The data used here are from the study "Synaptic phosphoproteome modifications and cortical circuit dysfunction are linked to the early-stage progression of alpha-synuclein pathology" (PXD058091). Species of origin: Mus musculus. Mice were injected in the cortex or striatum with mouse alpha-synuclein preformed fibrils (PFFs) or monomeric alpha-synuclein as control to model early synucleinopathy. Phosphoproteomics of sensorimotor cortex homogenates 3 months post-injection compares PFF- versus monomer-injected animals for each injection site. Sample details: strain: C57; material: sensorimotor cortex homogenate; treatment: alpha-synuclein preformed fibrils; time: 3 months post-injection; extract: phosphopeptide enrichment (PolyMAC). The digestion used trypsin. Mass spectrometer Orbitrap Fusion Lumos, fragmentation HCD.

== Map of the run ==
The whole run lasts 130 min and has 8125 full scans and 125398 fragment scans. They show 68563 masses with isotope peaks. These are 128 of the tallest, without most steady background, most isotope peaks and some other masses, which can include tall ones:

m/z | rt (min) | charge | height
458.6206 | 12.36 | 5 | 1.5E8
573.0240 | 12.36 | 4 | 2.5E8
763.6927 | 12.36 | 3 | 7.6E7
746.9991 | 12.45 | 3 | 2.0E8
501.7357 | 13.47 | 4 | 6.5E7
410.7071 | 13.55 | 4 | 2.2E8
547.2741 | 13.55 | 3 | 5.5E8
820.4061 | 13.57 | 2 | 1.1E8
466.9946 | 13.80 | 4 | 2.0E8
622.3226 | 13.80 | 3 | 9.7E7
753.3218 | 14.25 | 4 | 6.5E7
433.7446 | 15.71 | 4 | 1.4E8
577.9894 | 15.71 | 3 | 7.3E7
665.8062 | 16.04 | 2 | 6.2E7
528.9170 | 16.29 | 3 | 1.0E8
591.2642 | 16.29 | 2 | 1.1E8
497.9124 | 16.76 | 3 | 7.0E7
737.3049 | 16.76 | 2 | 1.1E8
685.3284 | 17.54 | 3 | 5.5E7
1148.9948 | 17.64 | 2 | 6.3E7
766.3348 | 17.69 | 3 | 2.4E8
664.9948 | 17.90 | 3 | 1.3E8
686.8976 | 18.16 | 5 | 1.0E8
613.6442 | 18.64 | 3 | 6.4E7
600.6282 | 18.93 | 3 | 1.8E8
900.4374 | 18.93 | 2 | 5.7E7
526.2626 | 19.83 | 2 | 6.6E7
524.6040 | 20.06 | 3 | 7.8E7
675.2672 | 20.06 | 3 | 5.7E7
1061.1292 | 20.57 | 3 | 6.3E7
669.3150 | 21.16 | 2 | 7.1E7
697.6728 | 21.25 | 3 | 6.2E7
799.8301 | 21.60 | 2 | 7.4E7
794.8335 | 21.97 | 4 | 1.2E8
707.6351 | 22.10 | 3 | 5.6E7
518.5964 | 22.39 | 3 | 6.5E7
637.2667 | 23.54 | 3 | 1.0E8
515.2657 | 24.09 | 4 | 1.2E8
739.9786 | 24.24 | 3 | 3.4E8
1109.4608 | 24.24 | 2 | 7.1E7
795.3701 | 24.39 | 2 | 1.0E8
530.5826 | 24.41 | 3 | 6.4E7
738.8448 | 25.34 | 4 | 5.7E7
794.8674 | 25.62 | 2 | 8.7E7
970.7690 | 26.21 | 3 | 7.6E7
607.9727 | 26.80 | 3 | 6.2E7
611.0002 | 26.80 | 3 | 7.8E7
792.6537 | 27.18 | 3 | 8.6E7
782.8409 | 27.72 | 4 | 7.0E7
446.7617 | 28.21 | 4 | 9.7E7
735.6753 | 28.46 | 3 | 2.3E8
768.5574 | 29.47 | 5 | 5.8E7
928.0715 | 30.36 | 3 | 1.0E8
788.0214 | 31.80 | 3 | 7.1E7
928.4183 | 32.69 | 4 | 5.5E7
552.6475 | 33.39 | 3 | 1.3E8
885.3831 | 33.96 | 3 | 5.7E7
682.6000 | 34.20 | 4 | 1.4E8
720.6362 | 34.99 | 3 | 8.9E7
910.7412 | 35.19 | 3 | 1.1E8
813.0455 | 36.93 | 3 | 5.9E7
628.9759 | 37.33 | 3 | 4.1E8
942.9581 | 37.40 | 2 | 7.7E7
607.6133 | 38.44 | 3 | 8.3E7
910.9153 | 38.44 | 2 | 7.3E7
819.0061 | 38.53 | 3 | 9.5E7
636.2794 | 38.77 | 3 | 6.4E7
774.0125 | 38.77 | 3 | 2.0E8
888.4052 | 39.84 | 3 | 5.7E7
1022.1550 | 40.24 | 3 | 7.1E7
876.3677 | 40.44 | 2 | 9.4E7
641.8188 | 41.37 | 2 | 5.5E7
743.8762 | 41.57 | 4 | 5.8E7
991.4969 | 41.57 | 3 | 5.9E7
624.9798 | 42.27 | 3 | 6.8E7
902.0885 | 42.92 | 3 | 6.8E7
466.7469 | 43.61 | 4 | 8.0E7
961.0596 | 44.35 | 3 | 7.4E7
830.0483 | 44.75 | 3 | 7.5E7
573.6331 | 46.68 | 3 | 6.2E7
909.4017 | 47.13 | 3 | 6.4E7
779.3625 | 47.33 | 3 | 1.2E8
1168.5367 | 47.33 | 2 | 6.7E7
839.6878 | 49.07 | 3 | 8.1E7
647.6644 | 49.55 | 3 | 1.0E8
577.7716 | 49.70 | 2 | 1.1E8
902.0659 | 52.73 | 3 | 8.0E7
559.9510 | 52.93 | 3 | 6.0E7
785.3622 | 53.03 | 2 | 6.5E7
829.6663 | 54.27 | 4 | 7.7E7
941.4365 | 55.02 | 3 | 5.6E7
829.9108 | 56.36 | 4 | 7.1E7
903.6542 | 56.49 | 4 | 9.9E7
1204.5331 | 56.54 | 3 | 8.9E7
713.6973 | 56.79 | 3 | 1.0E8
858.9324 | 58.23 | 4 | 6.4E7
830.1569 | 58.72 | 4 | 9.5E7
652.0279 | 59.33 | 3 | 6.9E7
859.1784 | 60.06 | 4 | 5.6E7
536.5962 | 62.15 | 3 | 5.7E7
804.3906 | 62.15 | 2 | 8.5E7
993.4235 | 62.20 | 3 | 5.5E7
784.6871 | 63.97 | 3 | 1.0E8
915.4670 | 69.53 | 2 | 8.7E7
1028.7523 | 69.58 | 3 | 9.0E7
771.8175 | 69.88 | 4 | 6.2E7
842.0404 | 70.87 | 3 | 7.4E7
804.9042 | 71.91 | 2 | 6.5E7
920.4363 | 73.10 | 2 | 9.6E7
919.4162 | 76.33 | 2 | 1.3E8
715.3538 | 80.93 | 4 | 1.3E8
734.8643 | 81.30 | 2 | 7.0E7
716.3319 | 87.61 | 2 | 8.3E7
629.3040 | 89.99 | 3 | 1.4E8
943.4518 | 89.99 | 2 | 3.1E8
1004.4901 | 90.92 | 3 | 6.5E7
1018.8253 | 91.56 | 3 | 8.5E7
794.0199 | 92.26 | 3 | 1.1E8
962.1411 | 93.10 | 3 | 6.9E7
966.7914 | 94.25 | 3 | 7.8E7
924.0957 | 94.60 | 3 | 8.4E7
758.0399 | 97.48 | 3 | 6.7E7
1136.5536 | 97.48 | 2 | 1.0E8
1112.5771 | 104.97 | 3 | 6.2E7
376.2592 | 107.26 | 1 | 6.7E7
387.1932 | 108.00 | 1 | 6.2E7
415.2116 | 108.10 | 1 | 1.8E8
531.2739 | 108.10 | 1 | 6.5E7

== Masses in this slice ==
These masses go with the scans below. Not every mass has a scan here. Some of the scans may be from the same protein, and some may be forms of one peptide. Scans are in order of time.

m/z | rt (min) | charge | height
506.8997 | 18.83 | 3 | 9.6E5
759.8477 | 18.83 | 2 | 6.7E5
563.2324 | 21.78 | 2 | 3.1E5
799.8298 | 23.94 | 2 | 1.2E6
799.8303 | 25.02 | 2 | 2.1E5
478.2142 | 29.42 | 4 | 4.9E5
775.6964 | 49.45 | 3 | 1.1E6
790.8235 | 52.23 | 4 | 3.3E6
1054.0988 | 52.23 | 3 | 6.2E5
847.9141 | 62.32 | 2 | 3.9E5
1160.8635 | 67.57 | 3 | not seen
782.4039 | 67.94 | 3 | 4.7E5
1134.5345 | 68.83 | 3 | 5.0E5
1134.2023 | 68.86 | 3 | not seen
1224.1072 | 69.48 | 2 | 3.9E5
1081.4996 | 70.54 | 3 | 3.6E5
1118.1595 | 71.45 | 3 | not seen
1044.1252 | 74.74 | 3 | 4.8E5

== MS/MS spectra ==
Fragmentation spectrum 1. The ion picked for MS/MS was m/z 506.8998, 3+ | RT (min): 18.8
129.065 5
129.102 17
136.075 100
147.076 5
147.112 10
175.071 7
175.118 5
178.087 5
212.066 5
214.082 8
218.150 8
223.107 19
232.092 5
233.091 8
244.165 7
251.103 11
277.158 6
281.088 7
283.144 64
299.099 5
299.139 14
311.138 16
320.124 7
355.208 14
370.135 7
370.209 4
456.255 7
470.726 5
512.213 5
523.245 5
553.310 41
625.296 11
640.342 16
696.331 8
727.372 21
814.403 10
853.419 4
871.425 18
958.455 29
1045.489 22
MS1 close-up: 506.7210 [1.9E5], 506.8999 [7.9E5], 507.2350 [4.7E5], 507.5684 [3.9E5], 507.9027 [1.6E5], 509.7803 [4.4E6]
Candidates, best first:
* FYYSSGSSSPTHAK - near certain, 99%
Protein: Claudin-11 (Cldn11, Q60771)
Peak assignments: 129.102 [y1-H2O+] | 136.075 [Y immonium] | 147.076 [int SS-CO] | 147.112 [y1+] | 175.071 [int SS] | 214.082 [int SSG-H2O] | 218.150 [y2+] | 223.107 [int YS-CO] | 232.092 [int SSG] | 233.091 [int YS-H2O] | 251.103 [int YS] | 277.158 [y5++] | 283.144 [a2+] | 311.138 [b2+] | 355.208 [y3+] | 456.255 [y4+] | 470.726 [y10-H2O++] | 523.245 [y11++] | 553.310 [y5+] | 640.342 [y6+] | 727.372 [y7+] | 814.403 [y8+] | 853.419 [y9-H2O+] | 871.425 [y9+] | 958.455 [y10+] | 1045.489 [y11+]

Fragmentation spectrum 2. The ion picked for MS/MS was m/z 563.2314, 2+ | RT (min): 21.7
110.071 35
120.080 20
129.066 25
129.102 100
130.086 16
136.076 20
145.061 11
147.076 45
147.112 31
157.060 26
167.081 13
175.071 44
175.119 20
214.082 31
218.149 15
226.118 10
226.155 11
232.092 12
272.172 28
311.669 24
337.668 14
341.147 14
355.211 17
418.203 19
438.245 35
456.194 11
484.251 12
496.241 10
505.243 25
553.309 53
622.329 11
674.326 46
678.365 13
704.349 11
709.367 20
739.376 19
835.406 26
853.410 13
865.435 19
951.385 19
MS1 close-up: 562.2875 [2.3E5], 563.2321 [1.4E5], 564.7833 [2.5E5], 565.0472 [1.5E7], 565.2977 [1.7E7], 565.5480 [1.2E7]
Compared with scan 1, the neutral mass is about 393.23 Da lighter. Recurring here: that scan's y1+, y2+, y3+ and y5+.
Candidates, best first:
* SSGSSS[Phospho]PTHAK - near certain, 98%
Protein: Claudin-11 (Cldn11, Q60771)
Peak assignments: 110.071 [H immonium] | 129.102 [y1-H2O+] | 130.086 [y1-NH3+] | 145.061 [int SG] | 147.076 [a2+] | 147.112 [y1+] | 157.060 [b2-H2O+] | 175.071 [b2+] | 214.082 [b3-H2O+] | 218.149 [y2+] | 232.092 [b3+] | 311.669 [y6-H3PO4++] | 355.211 [y3+] | 438.245 [y4-H2O+] | 553.309 [y5+] | 622.329 [y6-H3PO4+] | 709.367 [y7-H3PO4+] | 853.410 [y9-H3PO4+] | 951.385 [y9+]

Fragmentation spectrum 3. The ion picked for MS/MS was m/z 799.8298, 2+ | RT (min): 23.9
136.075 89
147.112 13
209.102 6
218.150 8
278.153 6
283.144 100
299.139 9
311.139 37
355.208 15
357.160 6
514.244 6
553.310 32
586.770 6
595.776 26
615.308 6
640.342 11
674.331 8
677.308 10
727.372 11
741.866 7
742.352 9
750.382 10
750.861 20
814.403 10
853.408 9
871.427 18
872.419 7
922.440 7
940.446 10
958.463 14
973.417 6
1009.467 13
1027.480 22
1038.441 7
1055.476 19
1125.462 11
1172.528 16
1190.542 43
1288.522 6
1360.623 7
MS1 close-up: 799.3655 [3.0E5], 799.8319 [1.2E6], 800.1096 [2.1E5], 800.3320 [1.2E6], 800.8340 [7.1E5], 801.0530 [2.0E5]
Compared with scan 1, this peptide measures about 79.97 Da heavier. Shared peaks include that scan's y2+, y3+, y5+, y6+, y7+, y8+, y9+ and y10+. Moved by the same mass: scan 1's y11+ to 1125.462.
Candidates, best first:
* FYYS[Phospho]SGSSSPTHAK - likely, 80%
* FYYSS[Phospho]GSSSPTHAK - long shot, 20%
Protein: Claudin-11 (Cldn11, Q60771)
Peak assignments (first sequence): 136.075 [Y immonium] | 147.112 [y1+] | 209.102 [int HA] | 218.150 [y2+] | 283.144 [a2+] | 311.139 [b2+] | 355.208 [y3+] | 514.244 [y11-H3PO4++] | 553.310 [y5+] | 595.776 [y12-H3PO4++] | 640.342 [y6+] | 677.308 [y13-H3PO4++] | 727.372 [y7+] | 814.403 [y8+] | 853.408 [y9-H2O+] | 871.427 [y9+] | 940.446 [y10-H2O+] | 958.463 [y10+] | 1027.480 [y11-H3PO4+] | 1125.462 [y11+] | 1190.542 [y12-H3PO4+] | 1288.522 [y12+]

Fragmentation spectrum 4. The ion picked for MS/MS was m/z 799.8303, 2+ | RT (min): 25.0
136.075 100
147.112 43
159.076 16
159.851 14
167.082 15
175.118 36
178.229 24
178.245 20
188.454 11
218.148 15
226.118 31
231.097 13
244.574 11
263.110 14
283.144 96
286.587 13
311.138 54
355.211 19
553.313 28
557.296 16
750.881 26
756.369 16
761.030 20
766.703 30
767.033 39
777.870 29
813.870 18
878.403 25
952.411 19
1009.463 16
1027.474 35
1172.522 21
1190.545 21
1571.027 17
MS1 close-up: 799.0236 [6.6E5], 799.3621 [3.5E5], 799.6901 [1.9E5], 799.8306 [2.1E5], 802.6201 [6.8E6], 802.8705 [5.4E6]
Candidates, best first:
* FYYSSGSSS[Phospho]PTHAK - toss-up, 45%
* FYYSSGSS[Phospho]SPTHAK - long shot, 15%
* FYYSSGS[Phospho]SSPTHAK - long shot, 15%
* FYYSS[Phospho]GSSSPTHAK - long shot, 10%
Protein: Claudin-11 (Cldn11, Q60771)
Peak assignments (first sequence): 136.075 [Y immonium] | 147.112 [y1+] | 218.148 [y2+] | 283.144 [a2+] | 311.138 [b2+] | 355.211 [y3+] | 553.313 [y5+] | 1027.474 [y11-H3PO4+] | 1190.545 [y12-H3PO4+]

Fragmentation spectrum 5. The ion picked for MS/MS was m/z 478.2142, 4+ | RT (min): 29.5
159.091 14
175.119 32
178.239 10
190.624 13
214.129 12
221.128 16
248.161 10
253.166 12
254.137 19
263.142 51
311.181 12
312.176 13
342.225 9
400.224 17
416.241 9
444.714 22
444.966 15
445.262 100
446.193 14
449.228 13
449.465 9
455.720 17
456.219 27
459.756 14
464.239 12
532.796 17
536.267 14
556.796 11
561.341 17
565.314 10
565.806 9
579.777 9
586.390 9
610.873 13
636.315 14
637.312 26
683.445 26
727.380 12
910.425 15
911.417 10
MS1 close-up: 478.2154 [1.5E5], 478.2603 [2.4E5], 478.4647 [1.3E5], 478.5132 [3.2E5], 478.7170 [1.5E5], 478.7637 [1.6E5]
Candidates, best first:
* RTES[Phospho]PTTFSWTSHHR - very likely, 85%
* RT[Phospho]ESPTTFSWTSHHR - long shot, 10%
* RTESPT[Phospho]TFSWTSHHR - long shot, 5%
Protein: Junctophilin-3 (Jph3, Q9ET77)
Peak assignments (first sequence): 159.091 [W immonium] | 175.119 [y1+] | 312.176 [y2+] | 455.720 [y7++] | 456.219 [b4-H3PO4+] | 536.267 [y4+] | 579.777 [y9++] | 637.312 [y5+] | 910.425 [y7+]

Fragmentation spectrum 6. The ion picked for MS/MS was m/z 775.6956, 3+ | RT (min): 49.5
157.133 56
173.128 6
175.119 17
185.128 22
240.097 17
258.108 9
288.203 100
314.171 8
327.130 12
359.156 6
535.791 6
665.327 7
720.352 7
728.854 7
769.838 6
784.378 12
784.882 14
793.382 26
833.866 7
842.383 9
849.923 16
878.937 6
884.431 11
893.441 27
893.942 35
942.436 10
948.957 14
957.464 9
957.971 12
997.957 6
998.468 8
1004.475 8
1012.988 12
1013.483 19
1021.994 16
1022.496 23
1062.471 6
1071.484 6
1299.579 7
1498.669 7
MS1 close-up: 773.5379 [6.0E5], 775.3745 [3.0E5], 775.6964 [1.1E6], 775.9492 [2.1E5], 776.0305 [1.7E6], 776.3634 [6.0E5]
Candidates, best first:
* AIEQSIEQEEGLNRSS[Phospho]ADLR - toss-up, 45%
* AIEQSIEQEEGLNRS[Phospho]SADLR - toss-up, 40%
Protein: Syntaxin-1B (Stx1b, P61264)
Peak assignments (first sequence): 157.133 [a2+] | 175.119 [y1+] | 185.128 [b2+] | 240.097 [int EQ-H2O] | 258.108 [int EQ] | 288.203 [y2+] | 314.171 [b3+] | 535.791 [y10-H3PO4++] | 728.854 [y13-H3PO4++] | 793.382 [y14-H3PO4++] | 833.866 [y14-NH3++] | 842.383 [y14++] | 849.923 [y15-H3PO4++] | 893.441 [y16-H3PO4++] | 893.942 [y16-H3PO4++ isotope] | 942.436 [y16++] | 957.464 [y17-H3PO4++] | 957.971 [y17-H3PO4++ isotope] | 997.957 [y17-NH3++] | 998.468 [y17-NH3++ isotope] | 1021.994 [y18-H3PO4++] | 1022.496 [y18-H3PO4++ isotope] | 1062.471 [y18-NH3++]

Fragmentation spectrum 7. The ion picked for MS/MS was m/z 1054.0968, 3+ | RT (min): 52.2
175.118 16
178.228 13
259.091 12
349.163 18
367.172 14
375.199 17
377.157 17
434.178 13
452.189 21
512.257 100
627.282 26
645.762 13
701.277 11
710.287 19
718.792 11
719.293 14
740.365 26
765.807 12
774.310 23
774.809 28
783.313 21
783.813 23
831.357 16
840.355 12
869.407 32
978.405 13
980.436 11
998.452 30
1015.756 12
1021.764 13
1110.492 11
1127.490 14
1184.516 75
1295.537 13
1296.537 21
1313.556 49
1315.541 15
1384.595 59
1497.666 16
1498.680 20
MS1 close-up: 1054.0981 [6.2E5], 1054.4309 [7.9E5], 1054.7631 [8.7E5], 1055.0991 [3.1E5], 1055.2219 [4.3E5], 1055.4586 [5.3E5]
Candidates, best first:
* EAGHGPGKDEMT[Phospho]DEELAEGEEEIDHAER - near certain, 99%
Protein: Calcium-transporting ATPase (Atp2b3, Q0VF55)
Peak assignments: 175.118 [y1+] | 259.091 [int EE] | 349.163 [int GHGP] | 375.199 [y3+] | 377.157 [b4-H2O+] | 434.178 [b5-H2O+] | 452.189 [b5+] | 512.257 [y4+] | 627.282 [y5+] | 718.792 [b14-H3PO4++] | 719.293 [b14-H3PO4++ isotope] | 740.365 [y6+] | 783.313 [b15-H3PO4++] | 783.813 [b15-H3PO4++ isotope] | 869.407 [y7+] | 980.436 [y8-H2O+] | 998.452 [y8+] | 1127.490 [y9+] | 1184.516 [y10+] | 1295.537 [y11-H2O+] | 1296.537 [y11-NH3+] | 1313.556 [y11+] | 1384.595 [y12+] | 1497.666 [y13+] | 1498.680 [y13+ isotope]

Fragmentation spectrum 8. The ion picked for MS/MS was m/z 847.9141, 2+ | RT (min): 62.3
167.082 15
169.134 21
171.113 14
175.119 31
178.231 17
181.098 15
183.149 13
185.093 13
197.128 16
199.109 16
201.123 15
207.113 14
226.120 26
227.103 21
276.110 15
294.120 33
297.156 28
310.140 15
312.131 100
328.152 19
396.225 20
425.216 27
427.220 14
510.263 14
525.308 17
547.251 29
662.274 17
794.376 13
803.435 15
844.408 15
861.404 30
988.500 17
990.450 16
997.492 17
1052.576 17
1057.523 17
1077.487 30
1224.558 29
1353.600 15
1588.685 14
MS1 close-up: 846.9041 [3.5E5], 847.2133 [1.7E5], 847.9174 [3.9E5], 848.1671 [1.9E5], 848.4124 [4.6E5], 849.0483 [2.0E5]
Candidates, best first: unidentified

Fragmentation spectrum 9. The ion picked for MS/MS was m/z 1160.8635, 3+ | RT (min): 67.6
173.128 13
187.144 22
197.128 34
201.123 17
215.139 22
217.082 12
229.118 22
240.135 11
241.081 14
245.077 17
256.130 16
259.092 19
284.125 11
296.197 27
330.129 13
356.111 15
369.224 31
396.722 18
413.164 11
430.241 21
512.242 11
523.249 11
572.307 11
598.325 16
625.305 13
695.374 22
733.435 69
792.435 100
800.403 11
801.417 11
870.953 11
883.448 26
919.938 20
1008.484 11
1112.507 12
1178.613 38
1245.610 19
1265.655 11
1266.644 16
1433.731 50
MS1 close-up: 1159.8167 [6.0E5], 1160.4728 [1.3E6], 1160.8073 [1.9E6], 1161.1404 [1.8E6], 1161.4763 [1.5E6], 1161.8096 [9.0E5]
Candidates, best first:
* KGTTPSDLT[Phospho]PDDS[Phospho]PLQSFPASPTSTPPPAPASR - toss-up, 60%
* KGTTPSDLT[Phospho]PDDSPLQS[Phospho]FPASPTSTPPPAPASR - long shot, 15%
* KGTTPSDLTPDDS[Phospho]PLQS[Phospho]FPASPTSTPPPAPASR - long shot, 5%
Protein: Junctophilin-3 (Jph3, Q9ET77)
Peak assignments (first sequence): 240.135 [int APA] | 256.130 [int PAS] | 396.722 [y8++] | 430.241 [y4+] | 572.307 [b6+] | 598.325 [y6+] | 695.374 [y7+] | 792.435 [y8+] | 800.403 [b8+] | 883.448 [b9-H3PO4+] | 1178.613 [y12+] | 1265.655 [y13+] | 1433.731 [y15+]

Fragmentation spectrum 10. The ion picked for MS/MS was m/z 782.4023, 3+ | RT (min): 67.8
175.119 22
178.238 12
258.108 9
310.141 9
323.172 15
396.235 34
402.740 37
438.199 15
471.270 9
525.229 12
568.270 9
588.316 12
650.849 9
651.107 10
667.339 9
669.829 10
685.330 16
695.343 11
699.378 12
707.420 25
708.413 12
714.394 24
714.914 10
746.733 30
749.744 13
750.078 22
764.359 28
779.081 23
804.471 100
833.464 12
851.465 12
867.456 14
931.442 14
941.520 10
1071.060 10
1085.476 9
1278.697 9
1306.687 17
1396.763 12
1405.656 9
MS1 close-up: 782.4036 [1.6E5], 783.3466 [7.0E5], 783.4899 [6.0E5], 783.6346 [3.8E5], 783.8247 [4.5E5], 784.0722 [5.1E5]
Candidates, best first:
* RLGS[Phospho]PATSVPGMGLHPPGPPLAR - likely, 80%
* RLGSPAT[Phospho]SVPGMGLHPPGPPLAR - long shot, 5%
Protein: Endoplasmic reticulum junction formation protein lunapark (Lnpk, Q7TQ95)
Peak assignments (first sequence): 175.119 [y1+] | 396.235 [b4-H3PO4+] | 402.740 [y8++] | 471.270 [y9++] | 707.420 [y7+] | 749.744 [precursor-H3PO4+++] | 750.078 [precursor-H3PO4+++ isotope] | 804.471 [y8+] | 851.465 [b9-H3PO4+] | 931.442 [b9-H2O+] | 1306.687 [b14-H3PO4+] | 1396.763 [y14+]

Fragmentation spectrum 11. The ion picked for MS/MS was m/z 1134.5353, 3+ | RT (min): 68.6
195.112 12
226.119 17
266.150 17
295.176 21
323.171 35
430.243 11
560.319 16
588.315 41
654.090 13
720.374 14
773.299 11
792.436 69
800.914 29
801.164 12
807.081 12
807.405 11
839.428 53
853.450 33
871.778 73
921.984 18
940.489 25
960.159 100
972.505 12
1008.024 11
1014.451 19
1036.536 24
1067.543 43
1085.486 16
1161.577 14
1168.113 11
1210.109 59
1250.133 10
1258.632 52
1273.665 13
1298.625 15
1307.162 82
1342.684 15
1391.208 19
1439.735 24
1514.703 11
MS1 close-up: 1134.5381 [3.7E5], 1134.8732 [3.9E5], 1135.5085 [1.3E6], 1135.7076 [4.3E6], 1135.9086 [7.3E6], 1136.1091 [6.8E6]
Candidates, best first: unassigned

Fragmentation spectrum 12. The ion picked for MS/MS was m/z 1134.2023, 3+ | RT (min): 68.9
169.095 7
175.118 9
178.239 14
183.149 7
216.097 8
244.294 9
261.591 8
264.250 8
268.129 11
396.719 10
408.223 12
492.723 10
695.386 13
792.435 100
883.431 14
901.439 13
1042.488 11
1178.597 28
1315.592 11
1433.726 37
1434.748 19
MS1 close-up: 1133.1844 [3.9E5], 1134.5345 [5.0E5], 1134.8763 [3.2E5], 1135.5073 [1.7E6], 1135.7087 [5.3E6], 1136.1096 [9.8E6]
Candidates, best first:
* KGTTPSDLTPDDSPLQS[Phospho]FPASPTSTPPPAPASR - long shot, 15%
* KGTT[Phospho]PSDLTPDDSPLQSFPASPTSTPPPAPASR - long shot, 15%
* KGTTPSDLT[Phospho]PDDSPLQSFPASPTSTPPPAPASR - long shot, 10%
* KGTTPSDLTPDDS[Phospho]PLQSFPASPTSTPPPAPASR - long shot, 10%
Protein: Junctophilin-3 (Jph3, Q9ET77), if the peptide is right
Peak assignments (first sequence): 169.095 [b2-NH3+] | 175.118 [y1+] | 396.719 [y8++] | 695.386 [y7+] | 792.435 [y8+] | 883.431 [b9-H2O+] | 1178.597 [y12+] | 1315.592 [b13+] | 1433.726 [y15+]

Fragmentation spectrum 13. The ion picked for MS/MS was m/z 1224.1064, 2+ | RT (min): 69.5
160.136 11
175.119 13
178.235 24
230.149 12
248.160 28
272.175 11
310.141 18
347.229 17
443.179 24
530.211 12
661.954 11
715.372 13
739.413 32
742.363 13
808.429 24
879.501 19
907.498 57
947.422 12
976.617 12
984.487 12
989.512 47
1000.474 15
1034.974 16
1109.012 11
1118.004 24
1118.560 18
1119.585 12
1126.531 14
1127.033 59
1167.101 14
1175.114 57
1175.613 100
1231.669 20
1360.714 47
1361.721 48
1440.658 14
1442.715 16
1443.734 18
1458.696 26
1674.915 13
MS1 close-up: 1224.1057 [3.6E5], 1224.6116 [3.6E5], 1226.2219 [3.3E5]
Candidates, best first:
* SPVLRADS[Phospho]VPNLEPSEESLVTK - likely, 70%
* S[Phospho]PVLRADSVPNLEPSEESLVTK - long shot, 15%
Protein: Endoplasmic reticulum junction formation protein lunapark (Lnpk, Q7TQ95)
Peak assignments (first sequence): 230.149 [y2-H2O+] | 248.160 [y2+] | 347.229 [y3+] | 443.179 [int EPSE] | 530.211 [int PSEES] | 739.413 [b7+] | 808.429 [b8-H3PO4+] | 907.498 [b9-H3PO4+] | 989.512 [y9+] | 1118.560 [y10+] | 1175.114 [precursor-H3PO4++] | 1175.613 [precursor-H3PO4++ isotope] | 1231.669 [b12-H3PO4+] | 1360.714 [b13-H3PO4+] | 1361.721 [b13-H3PO4+ isotope] | 1458.696 [b13+]

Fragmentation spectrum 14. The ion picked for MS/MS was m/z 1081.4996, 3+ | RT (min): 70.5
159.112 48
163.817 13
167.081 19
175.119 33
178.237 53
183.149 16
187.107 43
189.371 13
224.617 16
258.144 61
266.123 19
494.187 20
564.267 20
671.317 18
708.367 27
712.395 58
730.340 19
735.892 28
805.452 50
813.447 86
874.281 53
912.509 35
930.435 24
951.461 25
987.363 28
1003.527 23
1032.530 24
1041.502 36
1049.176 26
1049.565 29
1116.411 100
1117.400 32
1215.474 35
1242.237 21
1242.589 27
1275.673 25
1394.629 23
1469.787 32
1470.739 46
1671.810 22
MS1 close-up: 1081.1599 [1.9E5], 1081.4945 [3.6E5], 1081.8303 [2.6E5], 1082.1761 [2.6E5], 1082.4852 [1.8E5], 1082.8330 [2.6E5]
Candidates, best first:
* HQMSC[Carbamidomethyl]DDIEVLSTGTPLQQES[Phospho]PELYRK as its M+1 isotope - very likely, 90%
Protein: Junctophilin-3 (Jph3, Q9ET77)
Peak assignments: 266.123 [b2+] | 494.187 [b8++] | 805.452 [y6+] | 874.281 [b7+] | 987.363 [b8+] | 1003.527 [y8-H3PO4+] | 1116.411 [b9+] | 1215.474 [b10+] | 1469.787 [y12-H3PO4+]

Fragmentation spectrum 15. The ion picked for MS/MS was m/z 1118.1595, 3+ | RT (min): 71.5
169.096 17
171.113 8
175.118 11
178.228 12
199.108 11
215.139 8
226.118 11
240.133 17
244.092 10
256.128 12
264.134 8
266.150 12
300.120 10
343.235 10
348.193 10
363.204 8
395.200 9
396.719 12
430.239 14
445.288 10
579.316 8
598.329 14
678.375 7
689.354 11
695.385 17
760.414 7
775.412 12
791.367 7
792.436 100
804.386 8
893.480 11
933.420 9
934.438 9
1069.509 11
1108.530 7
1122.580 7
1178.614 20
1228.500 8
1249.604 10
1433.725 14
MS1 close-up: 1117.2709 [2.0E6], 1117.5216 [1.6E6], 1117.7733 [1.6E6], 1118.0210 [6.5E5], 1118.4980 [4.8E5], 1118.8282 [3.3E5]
Candidates, best first:
* GTT[Phospho]PSDLTPDDS[Phospho]PLQSFPASPTSTPPPAPASR - long shot, 15%
* GTTPSDLT[Phospho]PDDS[Phospho]PLQSFPASPTSTPPPAPASR - long shot, 15%
* GTT[Phospho]PSDLT[Phospho]PDDSPLQSFPASPTSTPPPAPASR - long shot, 10%
* GTTPS[Phospho]DLTPDDS[Phospho]PLQSFPASPTSTPPPAPASR - long shot, 5%
Protein: Junctophilin-3 (Jph3, Q9ET77), if the peptide is right
Peak assignments (first sequence): 169.096 [int PA] | 171.113 [int TP-CO] | 175.118 [y1+] | 199.108 [int TP] | 215.139 [int LT] | 240.133 [int APA] | 256.128 [int PAS] | 266.150 [int PPA] | 300.120 [int PSD] | 348.193 [y7++] | 363.204 [int PPPA] | 396.719 [y8++] | 430.239 [y4+] | 598.329 [y6+] | 695.385 [y7+] | 775.412 [y8-NH3+] | 792.436 [y8+] | 893.480 [y9+] | 1178.614 [y12+] | 1433.725 [y15+]

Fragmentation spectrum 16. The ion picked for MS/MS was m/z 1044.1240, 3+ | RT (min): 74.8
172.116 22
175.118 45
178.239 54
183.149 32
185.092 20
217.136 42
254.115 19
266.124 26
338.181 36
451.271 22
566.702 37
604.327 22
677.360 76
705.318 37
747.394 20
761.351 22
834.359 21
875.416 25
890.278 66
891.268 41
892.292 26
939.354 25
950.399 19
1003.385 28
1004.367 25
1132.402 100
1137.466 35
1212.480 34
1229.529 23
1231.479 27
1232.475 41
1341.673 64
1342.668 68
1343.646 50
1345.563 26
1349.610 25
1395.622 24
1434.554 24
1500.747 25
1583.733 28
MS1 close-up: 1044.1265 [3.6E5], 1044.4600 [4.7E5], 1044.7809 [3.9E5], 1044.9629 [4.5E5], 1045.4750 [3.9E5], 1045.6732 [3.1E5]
Candidates, best first:
* HQM[Oxidation]SC[Carbamidomethyl]DDIEVLSTGTPLQQES[Phospho]PELYR as its M+1 isotope - very likely, 90%
Protein: Junctophilin-3 (Jph3, Q9ET77)
Peak assignments: 175.118 [y1+] | 266.124 [b2+] | 338.181 [y2+] | 451.271 [y3+] | 566.702 [b9++] | 677.360 [y5+] | 875.416 [y7-H3PO4+] | 890.278 [b7+] | 1132.402 [b9+] | 1212.480 [y9-NH3+] | 1229.529 [y9+] | 1231.479 [b10+] | 1232.475 [b10+ isotope] | 1341.673 [y11-H3PO4+] | 1342.668 [y11-H3PO4+ isotope]

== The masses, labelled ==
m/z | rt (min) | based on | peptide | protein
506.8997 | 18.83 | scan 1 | FYYSSGSSSPTHAK | Cldn11
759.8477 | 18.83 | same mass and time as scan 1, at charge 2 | FYYSSGSSSPTHAK | Cldn11
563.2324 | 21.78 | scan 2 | SSGSSS[Phospho]PTHAK | Cldn11
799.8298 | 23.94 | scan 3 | FYYS[Phospho]SGSSSPTHAK (site uncertain) | Cldn11
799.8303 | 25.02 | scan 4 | FYYSSGSSS[Phospho]PTHAK (site uncertain) | Cldn11
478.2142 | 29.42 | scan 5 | RTES[Phospho]PTTFSWTSHHR (site uncertain) | Jph3
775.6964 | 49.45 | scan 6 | AIEQSIEQEEGLNRSS[Phospho]ADLR (site uncertain) | Stx1b
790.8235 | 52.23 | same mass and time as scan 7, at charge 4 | EAGHGPGKDEMT[Phospho]DEELAEGEEEIDHAER | Atp2b3
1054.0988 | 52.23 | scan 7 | EAGHGPGKDEMT[Phospho]DEELAEGEEEIDHAER | Atp2b3
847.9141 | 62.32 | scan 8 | unlabelled | -
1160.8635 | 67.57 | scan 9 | KGTTPSDLT[Phospho]PDDS[Phospho]PLQSFPASPTSTPPPAPASR (site uncertain) | Jph3
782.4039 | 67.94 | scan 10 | RLGS[Phospho]PATSVPGMGLHPPGPPLAR (site uncertain) | Lnpk
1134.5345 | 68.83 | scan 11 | unlabelled | -
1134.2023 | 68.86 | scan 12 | KGTTPSDLTPDDSPLQS[Phospho]FPASPTSTPPPAPASR (only a guess) | Jph3, if the peptide is right
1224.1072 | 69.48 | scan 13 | SPVLRADS[Phospho]VPNLEPSEESLVTK (site uncertain) | Lnpk
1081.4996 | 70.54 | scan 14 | HQMSC[Carbamidomethyl]DDIEVLSTGTPLQQES[Phospho]PELYRK as its M+1 isotope | Jph3
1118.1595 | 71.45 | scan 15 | GTT[Phospho]PSDLTPDDS[Phospho]PLQSFPASPTSTPPPAPASR (only a guess) | Jph3, if the peptide is right
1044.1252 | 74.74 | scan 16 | HQM[Oxidation]SC[Carbamidomethyl]DDIEVLSTGTPLQQES[Phospho]PELYR as its M+1 isotope | Jph3

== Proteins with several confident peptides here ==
- Scans 1, 2, 3 and 4: 2 peptides of Claudin-11 (Cldn11, Q60771). These scans cover residues 190-203 of its 207 residues.
- Scans 5, 9, 14 and 16: 4 peptides of Junctophilin-3 (Jph3, Q9ET77). These scans cover residues 437-495 and 575-589 of its 744 residues. Scans 12 and 15 may belong here too.
- Scans 10 and 13: 2 peptides of Endoplasmic reticulum junction formation protein lunapark (Lnpk, Q7TQ95). These scans cover residues 219-241 and 404-425 of its 425 residues.